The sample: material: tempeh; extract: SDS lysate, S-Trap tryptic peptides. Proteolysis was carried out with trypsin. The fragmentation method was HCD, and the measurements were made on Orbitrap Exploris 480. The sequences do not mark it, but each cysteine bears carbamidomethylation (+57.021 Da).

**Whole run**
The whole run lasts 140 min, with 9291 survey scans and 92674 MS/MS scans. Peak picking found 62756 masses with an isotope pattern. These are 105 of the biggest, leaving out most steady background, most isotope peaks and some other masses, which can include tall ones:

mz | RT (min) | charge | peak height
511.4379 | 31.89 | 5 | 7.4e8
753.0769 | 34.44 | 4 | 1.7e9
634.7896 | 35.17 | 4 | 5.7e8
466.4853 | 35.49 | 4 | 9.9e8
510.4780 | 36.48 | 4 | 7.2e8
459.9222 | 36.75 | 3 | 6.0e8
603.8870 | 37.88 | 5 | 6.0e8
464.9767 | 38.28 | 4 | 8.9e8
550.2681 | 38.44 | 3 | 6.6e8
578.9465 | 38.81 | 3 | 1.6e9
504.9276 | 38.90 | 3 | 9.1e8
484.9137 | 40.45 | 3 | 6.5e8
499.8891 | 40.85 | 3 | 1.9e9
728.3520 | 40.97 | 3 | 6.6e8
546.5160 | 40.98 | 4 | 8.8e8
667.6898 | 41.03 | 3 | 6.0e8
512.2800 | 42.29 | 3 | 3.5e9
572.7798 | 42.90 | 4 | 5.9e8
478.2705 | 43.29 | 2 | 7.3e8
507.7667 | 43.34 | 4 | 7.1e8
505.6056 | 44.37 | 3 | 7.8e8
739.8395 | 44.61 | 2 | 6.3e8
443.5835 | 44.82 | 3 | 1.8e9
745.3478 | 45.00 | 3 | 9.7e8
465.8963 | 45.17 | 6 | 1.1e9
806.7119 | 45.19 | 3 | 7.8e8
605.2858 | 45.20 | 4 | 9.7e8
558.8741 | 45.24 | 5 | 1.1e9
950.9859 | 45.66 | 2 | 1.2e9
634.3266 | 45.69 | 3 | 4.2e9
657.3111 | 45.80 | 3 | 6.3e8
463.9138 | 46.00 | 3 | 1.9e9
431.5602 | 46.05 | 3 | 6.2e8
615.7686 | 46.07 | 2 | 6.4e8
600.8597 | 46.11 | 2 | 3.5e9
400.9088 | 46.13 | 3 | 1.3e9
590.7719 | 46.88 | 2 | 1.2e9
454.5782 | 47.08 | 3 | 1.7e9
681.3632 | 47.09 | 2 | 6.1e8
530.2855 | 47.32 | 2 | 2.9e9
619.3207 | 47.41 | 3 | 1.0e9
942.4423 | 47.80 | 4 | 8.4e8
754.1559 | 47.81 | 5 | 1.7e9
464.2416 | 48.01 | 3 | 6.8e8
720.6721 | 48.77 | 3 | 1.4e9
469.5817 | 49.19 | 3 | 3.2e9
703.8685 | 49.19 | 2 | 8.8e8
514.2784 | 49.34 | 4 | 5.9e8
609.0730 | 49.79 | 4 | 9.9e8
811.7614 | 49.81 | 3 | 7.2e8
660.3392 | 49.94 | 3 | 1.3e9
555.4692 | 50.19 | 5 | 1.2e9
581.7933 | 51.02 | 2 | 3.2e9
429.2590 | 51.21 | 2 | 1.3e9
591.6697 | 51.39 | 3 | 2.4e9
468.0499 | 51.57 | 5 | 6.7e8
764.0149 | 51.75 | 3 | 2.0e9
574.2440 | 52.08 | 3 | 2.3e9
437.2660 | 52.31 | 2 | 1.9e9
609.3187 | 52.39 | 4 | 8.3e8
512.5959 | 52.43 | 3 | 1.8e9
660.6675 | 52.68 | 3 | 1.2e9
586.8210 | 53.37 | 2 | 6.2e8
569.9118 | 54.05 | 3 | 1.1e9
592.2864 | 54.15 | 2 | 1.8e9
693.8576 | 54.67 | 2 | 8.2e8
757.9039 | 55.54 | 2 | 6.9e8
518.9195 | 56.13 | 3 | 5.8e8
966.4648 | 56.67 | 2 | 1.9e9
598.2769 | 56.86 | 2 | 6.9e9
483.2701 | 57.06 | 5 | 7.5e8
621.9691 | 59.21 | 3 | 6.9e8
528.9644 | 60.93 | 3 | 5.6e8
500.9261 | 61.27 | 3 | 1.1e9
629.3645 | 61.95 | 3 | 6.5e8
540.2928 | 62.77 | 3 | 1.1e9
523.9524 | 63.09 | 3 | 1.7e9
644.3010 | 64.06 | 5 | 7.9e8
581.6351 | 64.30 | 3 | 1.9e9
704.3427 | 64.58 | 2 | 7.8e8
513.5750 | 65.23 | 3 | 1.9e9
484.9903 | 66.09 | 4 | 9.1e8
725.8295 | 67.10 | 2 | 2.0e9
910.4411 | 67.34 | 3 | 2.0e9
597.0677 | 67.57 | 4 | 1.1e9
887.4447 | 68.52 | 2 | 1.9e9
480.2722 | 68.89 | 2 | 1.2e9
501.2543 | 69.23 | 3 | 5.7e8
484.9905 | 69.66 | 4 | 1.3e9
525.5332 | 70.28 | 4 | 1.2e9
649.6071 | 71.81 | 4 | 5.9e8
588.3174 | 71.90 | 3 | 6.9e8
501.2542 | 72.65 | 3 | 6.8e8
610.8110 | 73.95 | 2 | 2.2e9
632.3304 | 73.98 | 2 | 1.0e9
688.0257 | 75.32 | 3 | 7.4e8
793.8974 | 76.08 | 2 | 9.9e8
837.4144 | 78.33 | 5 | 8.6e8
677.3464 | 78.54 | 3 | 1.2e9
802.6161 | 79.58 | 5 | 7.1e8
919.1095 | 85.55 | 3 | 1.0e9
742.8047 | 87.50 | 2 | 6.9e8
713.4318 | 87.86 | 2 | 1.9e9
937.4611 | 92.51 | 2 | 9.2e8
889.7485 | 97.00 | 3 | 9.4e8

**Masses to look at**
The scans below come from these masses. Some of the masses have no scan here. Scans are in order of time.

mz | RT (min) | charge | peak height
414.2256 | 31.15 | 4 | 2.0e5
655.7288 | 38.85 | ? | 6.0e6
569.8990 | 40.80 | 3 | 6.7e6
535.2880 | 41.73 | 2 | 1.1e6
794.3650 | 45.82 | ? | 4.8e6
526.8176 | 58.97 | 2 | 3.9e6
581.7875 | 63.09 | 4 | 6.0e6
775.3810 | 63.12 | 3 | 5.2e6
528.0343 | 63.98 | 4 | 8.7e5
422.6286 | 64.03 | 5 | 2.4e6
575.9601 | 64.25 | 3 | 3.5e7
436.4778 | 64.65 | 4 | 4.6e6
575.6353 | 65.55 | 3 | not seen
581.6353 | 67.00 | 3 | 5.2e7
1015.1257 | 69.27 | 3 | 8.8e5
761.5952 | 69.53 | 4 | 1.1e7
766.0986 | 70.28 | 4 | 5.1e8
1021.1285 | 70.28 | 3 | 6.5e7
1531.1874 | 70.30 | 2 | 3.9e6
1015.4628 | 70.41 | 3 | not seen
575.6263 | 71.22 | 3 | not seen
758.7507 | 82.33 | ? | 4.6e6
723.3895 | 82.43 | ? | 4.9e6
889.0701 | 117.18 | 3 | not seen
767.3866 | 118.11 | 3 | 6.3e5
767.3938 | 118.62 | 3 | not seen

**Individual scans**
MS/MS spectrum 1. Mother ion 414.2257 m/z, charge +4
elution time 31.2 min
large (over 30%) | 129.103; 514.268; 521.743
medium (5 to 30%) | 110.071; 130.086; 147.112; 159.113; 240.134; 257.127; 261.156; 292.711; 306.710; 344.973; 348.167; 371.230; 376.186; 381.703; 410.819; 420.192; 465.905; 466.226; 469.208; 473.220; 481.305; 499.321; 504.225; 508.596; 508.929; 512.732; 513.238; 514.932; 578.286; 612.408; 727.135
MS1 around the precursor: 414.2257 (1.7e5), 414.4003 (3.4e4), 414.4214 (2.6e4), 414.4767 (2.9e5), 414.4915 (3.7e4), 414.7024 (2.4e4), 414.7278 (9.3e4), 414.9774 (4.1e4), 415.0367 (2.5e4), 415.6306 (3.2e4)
Leading candidate: IKEKLPGTHHHN[Deamidated]NK, 90%; or IKEKLPGTHHHNN[Deamidated]K, 5%
These differ only in where the modification sits.
Peak identities (top candidate):
- 110.07: immonium H
- 129.10: y1-H2O
- 130.09: y1-NH3
- 147.11: y1
- 257.13: y4(2+)
- 261.16: y2
- 306.71: b5(2+)
- 348.17: y9(3+)
- 371.23: b3
- 376.19: y3
- 473.22: y8(2+)
- 481.31: b4-H2O
- 499.32: b4
- 512.73: y9-H2O(2+)
- 513.24: y4
- 514.27: y13(3+)
- 521.74: y9(2+)
- 578.29: y10(2+)
- 612.41: b5

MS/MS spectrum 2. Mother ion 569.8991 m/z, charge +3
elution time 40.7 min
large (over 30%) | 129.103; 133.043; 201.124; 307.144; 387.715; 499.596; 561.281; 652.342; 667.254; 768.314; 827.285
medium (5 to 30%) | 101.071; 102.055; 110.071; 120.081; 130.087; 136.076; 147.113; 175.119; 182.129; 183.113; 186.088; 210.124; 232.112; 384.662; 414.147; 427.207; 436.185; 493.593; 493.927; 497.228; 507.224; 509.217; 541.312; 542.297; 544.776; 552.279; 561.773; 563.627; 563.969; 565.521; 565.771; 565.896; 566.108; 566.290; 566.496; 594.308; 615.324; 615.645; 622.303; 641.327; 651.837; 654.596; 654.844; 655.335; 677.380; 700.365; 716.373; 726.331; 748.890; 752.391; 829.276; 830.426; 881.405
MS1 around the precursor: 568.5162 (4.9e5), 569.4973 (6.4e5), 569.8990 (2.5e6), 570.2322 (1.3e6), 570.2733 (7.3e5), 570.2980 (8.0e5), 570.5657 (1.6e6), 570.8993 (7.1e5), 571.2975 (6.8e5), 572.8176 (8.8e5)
Leading candidate: CVKYCGICCAECK, 99%
Peak identities:
- 102.06: immonium E
- 129.10: y1-H2O
- 130.09: y1-NH3
- 133.04: a1
- 136.08: immonium Y
- 147.11: y1
- 232.11: a2
- 307.14: y2
- 384.66: b6(2+)
- 414.15: y6(2+)
- 436.19: y3
- 507.22: y4
- 509.22: internal KYCG
- 667.25: y5
- 768.31: b6
- 827.29: y6
- 881.41: b7

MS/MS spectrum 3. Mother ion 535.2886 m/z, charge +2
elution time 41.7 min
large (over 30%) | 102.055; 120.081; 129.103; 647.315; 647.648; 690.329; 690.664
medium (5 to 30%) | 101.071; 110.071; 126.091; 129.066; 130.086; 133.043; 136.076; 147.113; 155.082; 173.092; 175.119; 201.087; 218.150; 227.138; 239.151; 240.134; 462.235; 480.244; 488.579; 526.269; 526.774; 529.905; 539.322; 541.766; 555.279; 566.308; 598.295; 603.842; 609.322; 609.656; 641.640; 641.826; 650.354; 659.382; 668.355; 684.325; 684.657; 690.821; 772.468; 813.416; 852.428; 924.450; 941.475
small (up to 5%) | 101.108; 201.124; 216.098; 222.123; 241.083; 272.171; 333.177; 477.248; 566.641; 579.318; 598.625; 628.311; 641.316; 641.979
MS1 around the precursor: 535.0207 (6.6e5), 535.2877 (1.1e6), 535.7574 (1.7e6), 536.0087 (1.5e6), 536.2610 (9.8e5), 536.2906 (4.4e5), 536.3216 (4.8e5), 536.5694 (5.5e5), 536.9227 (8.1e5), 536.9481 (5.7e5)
Leading candidate: KQYAVFDAK, 99%
Peak identities:
- 101.07: immonium Q
- 101.11: a1
- 120.08: immonium F
- 129.10: y1-H2O
- 130.09: y1-NH3
- 136.08: immonium Y
- 147.11: y1
- 201.12: y2-NH3
- 218.15: y2
- 239.15: b2-H2O
- 240.13: b2-NH3
- 333.18: y3
- 462.24: b8(2+)
- 480.24: y4
- 526.77: p-NH3(2+)
- 579.32: y5
- 650.35: y6
- 813.42: y7
- 852.43: b7
- 924.45: y8-NH3
- 941.48: y8

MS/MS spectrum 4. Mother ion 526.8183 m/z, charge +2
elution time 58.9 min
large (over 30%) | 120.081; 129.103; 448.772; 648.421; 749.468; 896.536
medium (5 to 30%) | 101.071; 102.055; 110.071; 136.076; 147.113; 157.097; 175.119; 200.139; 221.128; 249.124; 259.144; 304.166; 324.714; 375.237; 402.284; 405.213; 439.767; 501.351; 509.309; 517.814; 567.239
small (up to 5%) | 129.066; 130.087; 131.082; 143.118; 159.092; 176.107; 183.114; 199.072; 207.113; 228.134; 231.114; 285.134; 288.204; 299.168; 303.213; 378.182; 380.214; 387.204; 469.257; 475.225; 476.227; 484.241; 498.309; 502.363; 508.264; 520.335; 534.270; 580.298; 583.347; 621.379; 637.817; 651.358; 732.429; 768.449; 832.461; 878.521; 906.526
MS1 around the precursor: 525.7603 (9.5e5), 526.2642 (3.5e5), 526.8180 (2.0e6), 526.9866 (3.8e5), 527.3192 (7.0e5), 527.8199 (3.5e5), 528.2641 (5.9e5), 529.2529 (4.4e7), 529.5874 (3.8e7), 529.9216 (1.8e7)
Leading candidate: GVFTFVVRK, 99%
Peak identities:
- 120.08: immonium F
- 129.10: a2
- 130.09: y1-NH3
- 147.11: y1
- 157.10: b2
- 221.13: internal FT-CO
- 231.11: internal FT-H2O
- 249.12: internal FT
- 303.21: y2
- 304.17: b3
- 324.71: y5(2+)
- 375.24: y6(2+)
- 387.20: b4-H2O
- 402.28: y3
- 405.21: b4
- 439.77: y7-H2O(2+)
- 448.77: y7(2+)
- 498.31: y8(2+)
- 501.35: y4
- 517.81: p-H2O(2+)
- 534.27: b5-H2O
- 648.42: y5
- 749.47: y6
- 878.52: y7-H2O
- 896.54: y7
- 906.53: b8

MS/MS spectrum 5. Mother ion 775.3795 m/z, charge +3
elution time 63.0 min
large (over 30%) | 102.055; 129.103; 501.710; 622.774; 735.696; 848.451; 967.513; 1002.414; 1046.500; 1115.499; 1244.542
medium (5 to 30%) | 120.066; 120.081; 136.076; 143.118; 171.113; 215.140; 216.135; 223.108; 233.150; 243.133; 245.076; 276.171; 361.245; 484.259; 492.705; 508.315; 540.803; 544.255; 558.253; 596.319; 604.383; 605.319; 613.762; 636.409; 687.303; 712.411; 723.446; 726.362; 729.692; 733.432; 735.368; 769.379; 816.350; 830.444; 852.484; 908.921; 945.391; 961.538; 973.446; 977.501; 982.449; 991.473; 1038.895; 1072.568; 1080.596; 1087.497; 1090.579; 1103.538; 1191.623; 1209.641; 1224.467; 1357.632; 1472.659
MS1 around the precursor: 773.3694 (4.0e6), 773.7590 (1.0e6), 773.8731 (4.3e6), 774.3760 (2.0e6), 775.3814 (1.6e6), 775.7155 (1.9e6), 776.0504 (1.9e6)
Leading candidate: SGGERAEEEGIEIDESKFKIT, 99%
Peak identities:
- 102.06: y1-H2O
- 120.07: y1
- 120.08: immonium F
- 143.12: internal GI-CO
- 171.11: internal GI
- 215.14: y2-H2O
- 216.14: internal SK
- 233.15: y2
- 243.13: internal IE
- 245.08: internal DE
- 276.17: internal KF
- 361.25: y3
- 484.26: y8(2+)
- 492.71: b10-H2O(2+)
- 501.71: b10(2+)
- 508.32: y4
- 540.80: y9(2+)
- 596.32: y10-H2O(2+)
- 605.32: y10(2+)
- 622.77: b12(2+)
- 636.41: y5
- 687.30: b7
- 723.45: y6
- 769.38: p-H2O(3+)
- 816.35: b8
- 852.48: y7
- 908.92: b17(2+)
- 945.39: b9
- 967.51: y8
- 973.45: b18-H2O(2+)
- 982.45: b18(2+)
- 1002.41: b10
- 1046.50: b19(2+)
- 1080.60: y9
- 1087.50: a11
- 1115.50: b11
- 1191.62: y10-H2O
- 1209.64: y10
- 1244.54: b12
- 1357.63: b13
- 1472.66: b14

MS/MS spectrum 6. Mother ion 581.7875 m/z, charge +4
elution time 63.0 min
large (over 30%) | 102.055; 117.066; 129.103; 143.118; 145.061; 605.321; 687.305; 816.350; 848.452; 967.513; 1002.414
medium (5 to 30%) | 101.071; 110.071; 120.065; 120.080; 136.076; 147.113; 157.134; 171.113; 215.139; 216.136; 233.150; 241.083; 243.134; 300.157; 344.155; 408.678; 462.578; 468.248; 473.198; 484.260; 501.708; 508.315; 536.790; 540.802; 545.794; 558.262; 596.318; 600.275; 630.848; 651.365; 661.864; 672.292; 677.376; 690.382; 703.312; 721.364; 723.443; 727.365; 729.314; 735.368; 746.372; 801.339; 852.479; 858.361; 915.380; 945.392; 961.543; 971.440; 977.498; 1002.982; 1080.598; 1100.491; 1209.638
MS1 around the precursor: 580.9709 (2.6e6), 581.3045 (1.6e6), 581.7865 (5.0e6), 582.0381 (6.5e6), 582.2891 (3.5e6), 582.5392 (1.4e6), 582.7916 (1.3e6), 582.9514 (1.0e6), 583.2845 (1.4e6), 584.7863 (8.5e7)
The same neutral mass as scan 5, at another charge and at about the same time. The peaks in common include that scan's y6, y7, y8, y8(2+), y9, y9(2+), y10 and y10(2+).
Leading candidate: SGGERAEEEGIEIDESKFKIT, 99%
Peak identities:
- 102.06: y1-H2O
- 117.07: a2
- 120.07: y1
- 120.08: immonium F
- 143.12: internal GI-CO
- 145.06: b2
- 171.11: internal GI
- 215.14: y2-H2O
- 216.14: internal SK
- 233.15: y2
- 243.13: internal IE
- 300.16: internal EGI
- 344.16: b7(2+)
- 408.68: b8(2+)
- 473.20: b9(2+)
- 484.26: y8(2+)
- 501.71: b10(2+)
- 508.32: y4
- 540.80: y9(2+)
- 558.26: b6
- 596.32: y10-H2O(2+)
- 605.32: y10(2+)
- 661.86: y11(2+)
- 687.31: b7
- 690.38: y12(2+)
- 723.44: y6
- 727.37: y19(3+)
- 746.37: y20(3+)
- 801.34: b15(2+)
- 816.35: b8
- 852.48: y7
- 945.39: b9
- 967.51: y8
- 1002.41: b10
- 1080.60: y9
- 1209.64: y10

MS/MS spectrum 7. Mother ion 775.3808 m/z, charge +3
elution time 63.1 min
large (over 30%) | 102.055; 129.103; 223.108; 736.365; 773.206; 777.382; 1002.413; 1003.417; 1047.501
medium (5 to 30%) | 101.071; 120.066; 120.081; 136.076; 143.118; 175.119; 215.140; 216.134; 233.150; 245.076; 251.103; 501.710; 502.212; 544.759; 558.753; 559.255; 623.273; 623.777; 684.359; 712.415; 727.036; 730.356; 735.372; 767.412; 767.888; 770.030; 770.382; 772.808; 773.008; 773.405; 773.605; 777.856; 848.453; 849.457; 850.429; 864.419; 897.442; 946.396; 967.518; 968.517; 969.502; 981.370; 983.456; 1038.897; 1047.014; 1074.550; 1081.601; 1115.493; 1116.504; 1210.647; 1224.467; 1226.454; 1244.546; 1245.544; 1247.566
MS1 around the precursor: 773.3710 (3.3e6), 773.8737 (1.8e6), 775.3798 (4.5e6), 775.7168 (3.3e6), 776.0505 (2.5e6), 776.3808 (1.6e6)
Same neutral mass as scan 6, at another charge and at about the same time. Shared peaks include scan 6's b10, b10(2+), y1, y2 and y8.
Leading candidate: SGGERAEEEGIEIDESKFKIT, 90%
Peak identities:
- 102.06: y1-H2O
- 120.07: y1
- 120.08: immonium F
- 215.14: y2-H2O
- 233.15: y2
- 501.71: b10(2+)
- 967.52: y8
- 1002.41: b10
- 1115.49: b11
- 1244.55: b12

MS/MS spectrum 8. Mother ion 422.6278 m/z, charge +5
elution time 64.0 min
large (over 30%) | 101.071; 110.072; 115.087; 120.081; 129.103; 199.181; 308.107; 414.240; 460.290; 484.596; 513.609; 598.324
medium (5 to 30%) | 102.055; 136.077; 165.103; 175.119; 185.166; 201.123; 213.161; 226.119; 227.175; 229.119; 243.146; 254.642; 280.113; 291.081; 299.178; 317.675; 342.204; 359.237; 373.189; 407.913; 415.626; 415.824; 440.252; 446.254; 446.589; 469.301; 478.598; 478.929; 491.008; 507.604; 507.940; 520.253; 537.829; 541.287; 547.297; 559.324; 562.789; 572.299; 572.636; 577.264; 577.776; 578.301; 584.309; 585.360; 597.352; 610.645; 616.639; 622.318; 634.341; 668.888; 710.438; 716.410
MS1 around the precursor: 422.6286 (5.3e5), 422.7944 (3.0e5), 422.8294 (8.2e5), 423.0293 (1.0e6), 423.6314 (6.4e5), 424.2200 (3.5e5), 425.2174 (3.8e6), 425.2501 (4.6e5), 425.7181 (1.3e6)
Leading candidate: LLDQTSDDFHKVLHTAIR, 99%
Peak identities:
- 101.07: immonium Q
- 110.07: immonium H
- 120.08: immonium F
- 175.12: y1
- 199.18: a2
- 227.18: b2
- 299.18: y5(2+)
- 342.20: b3
- 359.24: y3
- 407.91: y10(3+)
- 446.25: y11(3+)
- 446.59: y11(3+) isotope
- 460.29: y4
- 469.30: y8(2+)
- 484.60: y12(3+)
- 513.61: y13(3+)
- 537.83: y9(2+)
- 547.30: y14(3+)
- 597.35: y5
- 668.89: y11(2+)
- 710.44: y6

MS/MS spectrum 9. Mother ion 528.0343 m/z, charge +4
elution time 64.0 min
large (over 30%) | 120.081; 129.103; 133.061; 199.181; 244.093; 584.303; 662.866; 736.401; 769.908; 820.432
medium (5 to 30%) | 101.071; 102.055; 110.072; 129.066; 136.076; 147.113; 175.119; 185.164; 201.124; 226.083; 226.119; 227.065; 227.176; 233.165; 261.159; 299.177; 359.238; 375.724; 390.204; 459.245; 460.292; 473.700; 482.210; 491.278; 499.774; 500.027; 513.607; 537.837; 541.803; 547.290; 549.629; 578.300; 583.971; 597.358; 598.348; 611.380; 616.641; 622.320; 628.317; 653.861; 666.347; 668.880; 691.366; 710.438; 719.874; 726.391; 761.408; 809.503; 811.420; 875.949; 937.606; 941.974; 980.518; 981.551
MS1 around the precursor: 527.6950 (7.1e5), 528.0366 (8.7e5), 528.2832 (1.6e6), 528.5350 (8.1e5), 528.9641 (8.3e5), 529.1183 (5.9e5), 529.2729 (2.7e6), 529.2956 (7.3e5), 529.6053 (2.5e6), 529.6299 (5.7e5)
The same neutral mass as scan 8, at another charge and at about the same time. The peaks in common include that scan's y4, y5, y5(2+), y6, y9(2+), y11(2+), y13(3+) and y14(3+).
Leading candidate: LLDQTSDDFHKVLHTAIR, 99%
Peak identities:
- 101.07: immonium Q
- 110.07: immonium H
- 120.08: immonium F
- 175.12: y1
- 199.18: a2
- 227.18: b2
- 244.09: internal DQ
- 299.18: y5(2+)
- 359.24: y3
- 460.29: y4
- 513.61: y13(3+)
- 537.84: y9(2+)
- 547.29: y14(3+)
- 584.30: b15(3+)
- 597.36: y5
- 628.32: y16(3+)
- 668.88: y11(2+)
- 710.44: y6
- 726.39: y12(2+)
- 761.41: y13-NH3(2+)
- 769.91: y13(2+)
- 809.50: y7
- 811.42: y14-H2O(2+)
- 820.43: y14(2+)
- 875.95: b15(2+)
- 937.61: y8
- 941.97: y16(2+)

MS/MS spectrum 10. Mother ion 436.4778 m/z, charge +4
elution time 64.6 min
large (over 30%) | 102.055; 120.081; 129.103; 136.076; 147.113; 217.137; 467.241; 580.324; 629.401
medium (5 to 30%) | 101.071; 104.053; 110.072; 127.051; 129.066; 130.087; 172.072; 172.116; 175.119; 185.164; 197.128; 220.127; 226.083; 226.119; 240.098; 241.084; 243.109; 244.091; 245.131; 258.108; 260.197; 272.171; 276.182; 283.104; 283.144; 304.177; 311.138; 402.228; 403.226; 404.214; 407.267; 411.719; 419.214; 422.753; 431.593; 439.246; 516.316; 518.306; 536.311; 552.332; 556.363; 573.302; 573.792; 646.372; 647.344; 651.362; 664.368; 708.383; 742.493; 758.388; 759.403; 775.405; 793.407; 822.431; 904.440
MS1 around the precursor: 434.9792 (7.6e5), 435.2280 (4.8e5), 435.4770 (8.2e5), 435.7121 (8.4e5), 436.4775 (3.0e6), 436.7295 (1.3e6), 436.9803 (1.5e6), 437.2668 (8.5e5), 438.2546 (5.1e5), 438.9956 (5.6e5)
Leading candidate: RFYLAGNQEQEFLK, 99%
Peak identities:
- 101.07: immonium Q
- 102.06: immonium E
- 120.08: immonium F
- 129.07: internal AG
- 129.10: y1-H2O
- 130.09: y1-NH3
- 136.08: immonium Y
- 147.11: y1
- 172.07: internal GN
- 240.10: internal QE-H2O
- 243.11: internal NQ
- 258.11: internal QE
- 260.20: y2
- 276.18: a2
- 283.14: internal FY-CO
- 304.18: b2
- 311.14: internal FY
- 407.27: y3
- 411.72: b7(2+)
- 439.25: a3
- 467.24: b3
- 536.31: y4
- 552.33: a4
- 580.32: b4
- 647.34: y5-NH3
- 651.36: b5
- 664.37: y5
- 708.38: b6
- 775.41: y6-H2O
- 793.41: y6
- 822.43: b7
- 904.44: y7-NH3

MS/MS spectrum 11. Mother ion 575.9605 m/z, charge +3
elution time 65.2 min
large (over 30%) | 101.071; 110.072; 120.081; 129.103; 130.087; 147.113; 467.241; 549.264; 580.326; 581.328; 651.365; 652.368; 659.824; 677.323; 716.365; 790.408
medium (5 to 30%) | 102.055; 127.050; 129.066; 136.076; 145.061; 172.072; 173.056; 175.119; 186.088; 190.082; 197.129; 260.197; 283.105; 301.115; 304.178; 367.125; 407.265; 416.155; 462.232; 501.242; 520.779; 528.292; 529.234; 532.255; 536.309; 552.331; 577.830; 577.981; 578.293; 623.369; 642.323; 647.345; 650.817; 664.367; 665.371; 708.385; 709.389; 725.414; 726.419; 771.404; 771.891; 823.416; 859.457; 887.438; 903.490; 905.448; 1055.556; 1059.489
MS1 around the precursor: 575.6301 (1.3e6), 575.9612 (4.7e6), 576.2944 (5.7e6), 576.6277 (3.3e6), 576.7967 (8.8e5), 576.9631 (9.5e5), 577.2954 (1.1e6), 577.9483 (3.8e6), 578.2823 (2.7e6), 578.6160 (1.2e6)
Leading candidate: RFYLAGN[Ammonia-loss]QEQEFLK, 45%; or RFYLAGNQ[Ammonia-loss]EQEFLK, 25%
These differ only in where the modification sits.
Peak identities (top candidate):
- 101.07: immonium Q
- 102.06: immonium E
- 120.08: immonium F
- 129.10: y1-H2O
- 130.09: y1-NH3
- 136.08: immonium Y
- 147.11: y1
- 260.20: y2
- 283.11: internal GN[Ammonia-loss]Q
- 304.18: b2
- 407.27: y3
- 467.24: b3
- 536.31: y4
- 552.33: a4
- 580.33: b4
- 623.37: a5
- 647.35: y5-NH3
- 651.37: b5
- 664.37: y5
- 708.39: b6

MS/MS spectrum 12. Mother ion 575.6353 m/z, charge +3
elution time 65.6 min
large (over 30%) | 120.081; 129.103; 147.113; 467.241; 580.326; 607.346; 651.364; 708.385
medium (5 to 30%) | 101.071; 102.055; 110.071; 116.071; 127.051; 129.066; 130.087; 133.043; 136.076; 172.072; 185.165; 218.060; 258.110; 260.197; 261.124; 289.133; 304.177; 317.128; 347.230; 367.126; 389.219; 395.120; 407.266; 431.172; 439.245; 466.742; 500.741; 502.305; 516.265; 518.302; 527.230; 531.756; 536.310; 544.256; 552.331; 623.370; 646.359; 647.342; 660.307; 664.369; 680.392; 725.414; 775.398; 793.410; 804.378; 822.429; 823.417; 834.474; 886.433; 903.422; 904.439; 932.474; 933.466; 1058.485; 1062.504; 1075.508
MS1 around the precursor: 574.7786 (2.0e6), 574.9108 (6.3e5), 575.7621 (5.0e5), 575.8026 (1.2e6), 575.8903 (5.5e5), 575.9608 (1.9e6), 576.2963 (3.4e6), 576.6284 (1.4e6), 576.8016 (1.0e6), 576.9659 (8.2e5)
Leading candidate: no peptide assigned

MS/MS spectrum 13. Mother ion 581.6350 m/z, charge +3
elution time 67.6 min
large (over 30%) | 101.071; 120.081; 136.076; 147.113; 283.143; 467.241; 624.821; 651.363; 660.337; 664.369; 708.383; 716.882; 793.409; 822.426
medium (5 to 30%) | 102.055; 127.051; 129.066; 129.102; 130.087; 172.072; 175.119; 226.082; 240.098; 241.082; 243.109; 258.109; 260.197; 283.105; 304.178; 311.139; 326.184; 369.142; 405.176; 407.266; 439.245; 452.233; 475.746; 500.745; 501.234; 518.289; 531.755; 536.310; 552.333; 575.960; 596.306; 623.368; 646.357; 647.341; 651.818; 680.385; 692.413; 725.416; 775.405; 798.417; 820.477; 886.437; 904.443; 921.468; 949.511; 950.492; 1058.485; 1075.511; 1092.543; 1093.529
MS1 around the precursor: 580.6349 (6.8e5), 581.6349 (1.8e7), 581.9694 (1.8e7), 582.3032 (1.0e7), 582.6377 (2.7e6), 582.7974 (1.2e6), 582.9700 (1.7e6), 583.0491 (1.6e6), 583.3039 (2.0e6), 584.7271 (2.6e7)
The same neutral mass as scan 10, in a different charge state, but 3 min later. The peaks in common include scan 10's b6, b7, y1, y2, y3, y4, y5 and y6.
Leading candidate: RFYLAGNQEQEFLK, 99%
Peak identities:
- 101.07: immonium Q
- 102.06: immonium E
- 120.08: immonium F
- 129.07: internal AG
- 129.10: y1-H2O
- 130.09: y1-NH3
- 136.08: immonium Y
- 147.11: y1
- 172.07: internal GN
- 240.10: internal QE-H2O
- 243.11: internal NQ
- 258.11: internal QE
- 260.20: y2
- 283.14: internal FY-CO
- 304.18: b2
- 311.14: internal FY
- 326.18: b5(2+)
- 405.18: internal QEF
- 407.27: y3
- 439.25: a3
- 452.23: y7-H2O(2+)
- 467.24: b3
- 475.75: b8(2+)
- 531.76: b9-NH3(2+)
- 536.31: y4
- 575.96: p-NH3(3+)
- 623.37: a5
- 646.36: y5-H2O
- 647.34: y5-NH3
- 651.36: b5
- 664.37: y5
- 680.39: a6
- 708.38: b6
- 775.41: y6-H2O
- 793.41: y6
- 822.43: b7
- 904.44: y7-NH3
- 921.47: y7
- 950.49: b8
- 1075.51: y9-NH3
- 1092.54: y9

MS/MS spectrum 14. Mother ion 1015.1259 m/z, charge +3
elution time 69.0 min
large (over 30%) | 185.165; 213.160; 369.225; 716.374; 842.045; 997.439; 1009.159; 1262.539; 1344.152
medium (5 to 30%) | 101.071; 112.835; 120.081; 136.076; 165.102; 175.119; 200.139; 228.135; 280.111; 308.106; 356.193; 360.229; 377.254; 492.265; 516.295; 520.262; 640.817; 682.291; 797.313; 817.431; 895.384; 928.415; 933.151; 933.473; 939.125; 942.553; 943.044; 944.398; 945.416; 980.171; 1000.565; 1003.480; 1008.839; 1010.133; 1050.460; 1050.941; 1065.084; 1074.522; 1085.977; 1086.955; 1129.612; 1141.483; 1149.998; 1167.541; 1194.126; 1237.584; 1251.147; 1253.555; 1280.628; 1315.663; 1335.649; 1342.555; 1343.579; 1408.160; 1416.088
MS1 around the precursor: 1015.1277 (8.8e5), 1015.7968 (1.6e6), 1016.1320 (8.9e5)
Leading candidate: LVFCPQQAEDDKCGDIGISIDHDDGT[Dehydrated]R, 50%; or LVFCPQQAEDDKCGDIGISIDHDD[Dehydrated]GTR, 20%; or LVFCPQQAEDDKCGDIGISIDHD[Dehydrated]DGTR, 20%
These differ only in where the modification sits.
Peak identities (top candidate):
- 101.07: immonium Q
- 120.08: immonium F
- 175.12: y1
- 185.17: a2
- 213.16: b2
- 360.23: b3
- 492.27: a4
- 520.26: b4
- 640.82: y12(2+)
- 682.29: y6
- 797.31: y7
- 895.38: y24(3+)
- 928.42: y17(2+)
- 997.44: y9
- 1050.46: y19(2+)
- 1085.98: y20(2+)
- 1141.48: y21-NH3(2+)
- 1150.00: y21(2+)
- 1167.54: y11
- 1253.56: y23-H2O(2+)
- 1262.54: y23(2+)
- 1280.63: y12
- 1342.56: y24(2+)
- 1416.09: y25(2+)

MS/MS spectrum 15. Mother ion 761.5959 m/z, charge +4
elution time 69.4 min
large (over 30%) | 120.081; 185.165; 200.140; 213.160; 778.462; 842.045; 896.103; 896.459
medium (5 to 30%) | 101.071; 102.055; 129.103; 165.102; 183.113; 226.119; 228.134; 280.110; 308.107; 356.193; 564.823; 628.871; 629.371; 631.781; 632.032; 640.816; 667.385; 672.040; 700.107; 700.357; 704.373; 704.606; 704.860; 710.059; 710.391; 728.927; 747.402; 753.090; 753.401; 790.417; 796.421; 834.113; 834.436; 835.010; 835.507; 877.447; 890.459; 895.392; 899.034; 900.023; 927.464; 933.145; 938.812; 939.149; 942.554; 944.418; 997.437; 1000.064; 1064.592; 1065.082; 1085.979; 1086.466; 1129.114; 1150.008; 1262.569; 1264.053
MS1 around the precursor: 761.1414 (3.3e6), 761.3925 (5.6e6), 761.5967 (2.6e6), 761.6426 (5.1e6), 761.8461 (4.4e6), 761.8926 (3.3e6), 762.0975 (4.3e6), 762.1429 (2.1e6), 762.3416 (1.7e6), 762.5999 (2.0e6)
Leading candidate: LVFCPQQAEDDKCGDIGISIDHDDGT[Dehydrated]R, 10%; or LVFCPQQAEDDKCGDIGIS[Dehydrated]IDHDDGTR, 10%; or LVFCPQQAEDDKCGDIGISIDHD[Dehydrated]DGTR, 5%; or LVFCPQQAEDDKCGDIGISID[Dehydrated]HDDGTR, 5%
These differ only in where the modification sits.
Peak identities (top candidate):
- 101.07: immonium Q
- 102.06: immonium E
- 120.08: immonium F
- 185.17: a2
- 213.16: b2
- 640.82: y12(2+)
- 842.05: y23(3+)
- 895.39: y24(3+)
- 927.46: b8-NH3
- 944.42: y25(3+)
- 997.44: y9
- 1085.98: y20(2+)
- 1150.01: y21(2+)
- 1262.57: y23(2+)

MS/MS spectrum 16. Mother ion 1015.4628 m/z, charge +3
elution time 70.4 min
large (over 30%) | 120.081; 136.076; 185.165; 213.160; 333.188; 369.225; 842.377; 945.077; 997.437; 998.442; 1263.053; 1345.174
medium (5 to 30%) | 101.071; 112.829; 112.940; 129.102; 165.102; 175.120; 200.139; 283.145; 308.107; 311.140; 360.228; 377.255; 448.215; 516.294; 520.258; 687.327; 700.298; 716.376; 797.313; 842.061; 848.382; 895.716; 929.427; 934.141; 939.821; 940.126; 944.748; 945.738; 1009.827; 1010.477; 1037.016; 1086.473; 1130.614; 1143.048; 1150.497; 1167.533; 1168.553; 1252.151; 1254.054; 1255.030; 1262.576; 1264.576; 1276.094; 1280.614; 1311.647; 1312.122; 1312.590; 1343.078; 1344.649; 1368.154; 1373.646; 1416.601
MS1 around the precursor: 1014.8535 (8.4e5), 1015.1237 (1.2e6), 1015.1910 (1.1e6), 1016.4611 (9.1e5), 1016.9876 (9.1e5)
Leading candidate: no peptide assigned

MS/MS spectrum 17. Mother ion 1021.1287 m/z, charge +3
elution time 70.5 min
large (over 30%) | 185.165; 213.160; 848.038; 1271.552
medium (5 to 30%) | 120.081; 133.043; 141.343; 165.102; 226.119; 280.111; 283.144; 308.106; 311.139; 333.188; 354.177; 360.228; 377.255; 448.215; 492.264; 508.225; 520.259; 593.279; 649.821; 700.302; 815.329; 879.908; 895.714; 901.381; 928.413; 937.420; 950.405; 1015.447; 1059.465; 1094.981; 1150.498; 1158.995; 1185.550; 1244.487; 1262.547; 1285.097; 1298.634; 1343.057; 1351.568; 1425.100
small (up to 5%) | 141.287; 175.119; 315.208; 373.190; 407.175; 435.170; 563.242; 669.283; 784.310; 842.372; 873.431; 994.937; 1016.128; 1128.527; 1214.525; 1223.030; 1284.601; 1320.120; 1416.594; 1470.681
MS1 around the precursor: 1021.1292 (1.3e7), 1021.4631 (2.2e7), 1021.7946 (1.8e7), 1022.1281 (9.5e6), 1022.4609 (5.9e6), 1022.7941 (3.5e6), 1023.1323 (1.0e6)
Leading candidate: LVFCPQQAEDDKCGDIGISIDHDDGTR, 99%
Peak identities:
- 120.08: immonium F
- 133.04: immonium C(cam)
- 175.12: y1
- 185.17: a2
- 213.16: b2
- 226.12: internal PQ
- 280.11: internal FC-CO
- 308.11: internal FC
- 333.19: y3
- 354.18: internal PQQ
- 360.23: b3
- 407.18: internal VFC
- 448.22: y4
- 492.26: a4
- 508.23: y9(2+)
- 520.26: b4
- 563.24: y5
- 593.28: y11(2+)
- 649.82: y12(2+)
- 669.28: internal PQQAED
- 700.30: y6
- 815.33: y7
- 873.43: b7
- 879.91: y16(2+)
- 901.38: y24(3+)
- 928.41: y8
- 937.42: y17(2+)
- 950.41: y25(3+)
- 994.94: y18(2+)
- 1015.45: y9
- 1059.47: y19(2+)
- 1094.98: y20(2+)
- 1128.53: y10
- 1150.50: y21-NH3(2+)
- 1159.00: y21(2+)
- 1185.55: y11
- 1214.53: y22-NH3(2+)
- 1223.03: y22(2+)
- 1262.55: y23-H2O(2+)
- 1271.55: y23(2+)
- 1298.63: y12
- 1343.06: y24-NH3(2+)
- 1351.57: y24(2+)
- 1416.59: y25-NH3(2+)
- 1425.10: y25(2+)
- 1470.68: y14

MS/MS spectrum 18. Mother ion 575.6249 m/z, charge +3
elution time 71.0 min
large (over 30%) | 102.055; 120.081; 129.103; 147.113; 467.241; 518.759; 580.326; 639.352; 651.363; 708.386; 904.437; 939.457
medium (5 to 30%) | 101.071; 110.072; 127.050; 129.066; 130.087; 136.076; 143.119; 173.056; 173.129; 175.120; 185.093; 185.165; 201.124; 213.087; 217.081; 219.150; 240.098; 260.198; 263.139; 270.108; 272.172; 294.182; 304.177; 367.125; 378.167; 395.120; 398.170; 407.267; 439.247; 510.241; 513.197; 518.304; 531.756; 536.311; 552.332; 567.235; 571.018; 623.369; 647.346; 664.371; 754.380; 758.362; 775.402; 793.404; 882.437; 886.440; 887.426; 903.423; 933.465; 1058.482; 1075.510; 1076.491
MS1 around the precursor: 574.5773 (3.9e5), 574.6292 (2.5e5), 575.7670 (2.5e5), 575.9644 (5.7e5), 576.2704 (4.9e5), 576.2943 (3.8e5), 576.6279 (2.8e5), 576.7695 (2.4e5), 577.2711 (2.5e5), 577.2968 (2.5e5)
Compared with scan 10, the neutral mass is about 18.03 Da lighter. The peaks in common include that scan's b4, b5, b6, y1, y2, y3, y4 and y5.
Leading candidate: RFYLAGNQE[Dehydrated]QEFLK, 90%
Peak identities:
- 101.07: immonium Q
- 102.06: immonium E
- 120.08: immonium F
- 129.07: internal AG
- 129.10: y1-H2O
- 130.09: y1-NH3
- 136.08: immonium Y
- 147.11: y1
- 240.10: internal QE[Dehydrated]
- 260.20: y2
- 304.18: b2
- 407.27: y3
- 439.25: a3
- 467.24: b3
- 518.30: y4-H2O
- 536.31: y4
- 552.33: a4
- 580.33: b4
- 623.37: a5
- 647.35: y5-NH3
- 651.36: b5
- 664.37: y5
- 708.39: b6
- 775.40: y6
- 886.44: y7-NH3
- 933.47: b8-NH3

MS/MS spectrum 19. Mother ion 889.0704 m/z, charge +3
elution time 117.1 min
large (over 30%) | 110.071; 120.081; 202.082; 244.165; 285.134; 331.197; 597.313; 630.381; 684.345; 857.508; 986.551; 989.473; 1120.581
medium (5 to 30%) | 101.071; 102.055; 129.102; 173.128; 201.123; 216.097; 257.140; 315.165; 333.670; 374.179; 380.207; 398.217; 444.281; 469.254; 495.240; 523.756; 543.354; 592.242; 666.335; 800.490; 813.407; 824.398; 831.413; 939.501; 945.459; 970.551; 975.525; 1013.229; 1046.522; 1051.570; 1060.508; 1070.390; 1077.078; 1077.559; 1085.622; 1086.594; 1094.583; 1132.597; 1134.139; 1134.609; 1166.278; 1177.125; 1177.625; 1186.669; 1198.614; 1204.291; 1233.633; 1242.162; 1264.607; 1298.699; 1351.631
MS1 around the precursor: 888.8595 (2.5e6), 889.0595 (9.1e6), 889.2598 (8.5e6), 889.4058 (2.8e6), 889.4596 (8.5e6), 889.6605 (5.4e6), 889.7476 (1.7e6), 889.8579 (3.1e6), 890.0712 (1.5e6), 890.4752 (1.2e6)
Leading candidate: QQEEENEGGSILSGFAPEFLEHAF, 60%
Peak identities:
- 101.07: a1
- 102.06: immonium E
- 110.07: immonium H
- 120.08: immonium F
- 202.08: internal GGS
- 315.17: internal GGSI
- 374.18: y3
- 495.24: y8(2+)
- 945.46: y18-H2O(2+)
- 989.47: y8
- 1060.51: y9
- 1264.61: y11
- 1351.63: y12

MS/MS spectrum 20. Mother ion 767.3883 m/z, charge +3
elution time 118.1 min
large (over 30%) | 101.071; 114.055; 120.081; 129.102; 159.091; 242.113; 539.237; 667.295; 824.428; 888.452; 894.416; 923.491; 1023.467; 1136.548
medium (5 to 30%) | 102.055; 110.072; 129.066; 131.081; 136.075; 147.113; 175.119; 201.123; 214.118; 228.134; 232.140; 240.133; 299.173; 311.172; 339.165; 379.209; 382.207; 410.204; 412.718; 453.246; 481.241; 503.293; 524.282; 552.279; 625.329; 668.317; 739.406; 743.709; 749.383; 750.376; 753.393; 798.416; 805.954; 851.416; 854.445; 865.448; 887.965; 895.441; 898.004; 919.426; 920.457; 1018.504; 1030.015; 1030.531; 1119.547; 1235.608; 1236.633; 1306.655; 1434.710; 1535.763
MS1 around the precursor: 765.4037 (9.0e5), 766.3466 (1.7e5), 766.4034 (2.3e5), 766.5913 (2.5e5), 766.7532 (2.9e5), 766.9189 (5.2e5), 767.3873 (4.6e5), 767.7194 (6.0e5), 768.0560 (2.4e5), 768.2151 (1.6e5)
Leading candidate: [Acetyl]-AQPAAAAAATGAAVIEQVQCFGR, 99%
Peak identities:
- 101.07: immonium Q
- 102.06: immonium E
- 114.06: b1
- 120.08: immonium F
- 129.07: internal GA
- 175.12: y1
- 214.12: a2
- 228.13: internal QV
- 232.14: y2
- 240.13: internal PAA
- 242.11: b2
- 299.17: internal GAAV
- 311.17: a3
- 339.17: b3
- 379.21: y3
- 382.21: a4
- 410.20: b4
- 453.25: a5
- 481.24: b5
- 524.28: a6
- 539.24: y4
- 552.28: b6
- 667.30: y5
- 894.42: y7
- 1023.47: y8
- 1030.02: y21(2+)
- 1136.55: y9
- 1235.61: y10
- 1306.66: y11
- 1434.71: y13
- 1535.76: y14

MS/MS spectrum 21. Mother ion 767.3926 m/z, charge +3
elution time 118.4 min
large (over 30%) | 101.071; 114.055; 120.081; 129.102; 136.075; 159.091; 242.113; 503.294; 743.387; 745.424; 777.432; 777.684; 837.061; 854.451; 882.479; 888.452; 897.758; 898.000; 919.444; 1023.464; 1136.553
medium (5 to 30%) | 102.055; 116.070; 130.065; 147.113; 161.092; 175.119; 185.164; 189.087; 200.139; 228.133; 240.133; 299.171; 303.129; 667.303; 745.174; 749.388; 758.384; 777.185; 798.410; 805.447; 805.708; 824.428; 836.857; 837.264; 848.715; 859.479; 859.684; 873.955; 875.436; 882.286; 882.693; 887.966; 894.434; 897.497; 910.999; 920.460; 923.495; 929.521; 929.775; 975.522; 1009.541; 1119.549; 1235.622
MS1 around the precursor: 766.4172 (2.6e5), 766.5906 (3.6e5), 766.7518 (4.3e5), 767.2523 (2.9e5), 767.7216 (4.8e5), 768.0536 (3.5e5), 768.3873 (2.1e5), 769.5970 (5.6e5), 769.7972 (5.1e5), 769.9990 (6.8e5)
Same precursor as scan 20 and at about the same time. The peaks in common include that scan's b1, b2, y1, y5, y7, y8, y9 and y10.
Leading candidate: [Acetyl]-AQPAAAAAATGAAVIEQVQCFGR, 90%
Peak identities:
- 101.07: immonium Q
- 102.06: immonium E
- 114.06: b1
- 120.08: immonium F
- 175.12: y1
- 242.11: b2
- 667.30: y5
- 894.43: y7
- 1023.46: y8
- 1136.55: y9
- 1235.62: y10

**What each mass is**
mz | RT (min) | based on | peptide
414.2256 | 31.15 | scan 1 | IKEKLPGTHHHN[Deamidated]NK (site uncertain)
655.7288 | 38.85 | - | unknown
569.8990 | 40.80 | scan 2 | CVKYCGICCAECK
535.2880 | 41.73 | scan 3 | KQYAVFDAK
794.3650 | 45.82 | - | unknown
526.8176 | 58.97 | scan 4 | GVFTFVVRK
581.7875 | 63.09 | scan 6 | SGGERAEEEGIEIDESKFKIT
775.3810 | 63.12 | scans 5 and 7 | SGGERAEEEGIEIDESKFKIT
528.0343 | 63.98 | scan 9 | LLDQTSDDFHKVLHTAIR
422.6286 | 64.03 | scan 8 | LLDQTSDDFHKVLHTAIR
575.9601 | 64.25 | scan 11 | RFYLAGN[Ammonia-loss]QEQEFLK (only a guess)
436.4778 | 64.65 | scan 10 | RFYLAGNQEQEFLK
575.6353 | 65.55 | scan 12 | unknown
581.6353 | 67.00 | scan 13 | RFYLAGNQEQEFLK
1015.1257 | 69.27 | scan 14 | LVFCPQQAEDDKCGDIGISIDHDDGT[Dehydrated]R (site uncertain)
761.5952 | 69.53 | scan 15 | LVFCPQQAEDDKCGDIGISIDHDDGT[Dehydrated]R (only a guess)
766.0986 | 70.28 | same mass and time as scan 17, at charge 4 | LVFCPQQAEDDKCGDIGISIDHDDGTR
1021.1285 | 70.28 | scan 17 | LVFCPQQAEDDKCGDIGISIDHDDGTR
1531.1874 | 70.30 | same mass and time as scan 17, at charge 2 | LVFCPQQAEDDKCGDIGISIDHDDGTR
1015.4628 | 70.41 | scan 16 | unknown
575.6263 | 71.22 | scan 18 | RFYLAGNQE[Dehydrated]QEFLK
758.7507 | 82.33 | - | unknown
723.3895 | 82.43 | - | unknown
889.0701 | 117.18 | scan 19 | QQEEENEGGSILSGFAPEFLEHAF (uncertain)
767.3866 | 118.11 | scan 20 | [Acetyl]-AQPAAAAAATGAAVIEQVQCFGR
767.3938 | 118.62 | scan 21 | [Acetyl]-AQPAAAAAATGAAVIEQVQCFGR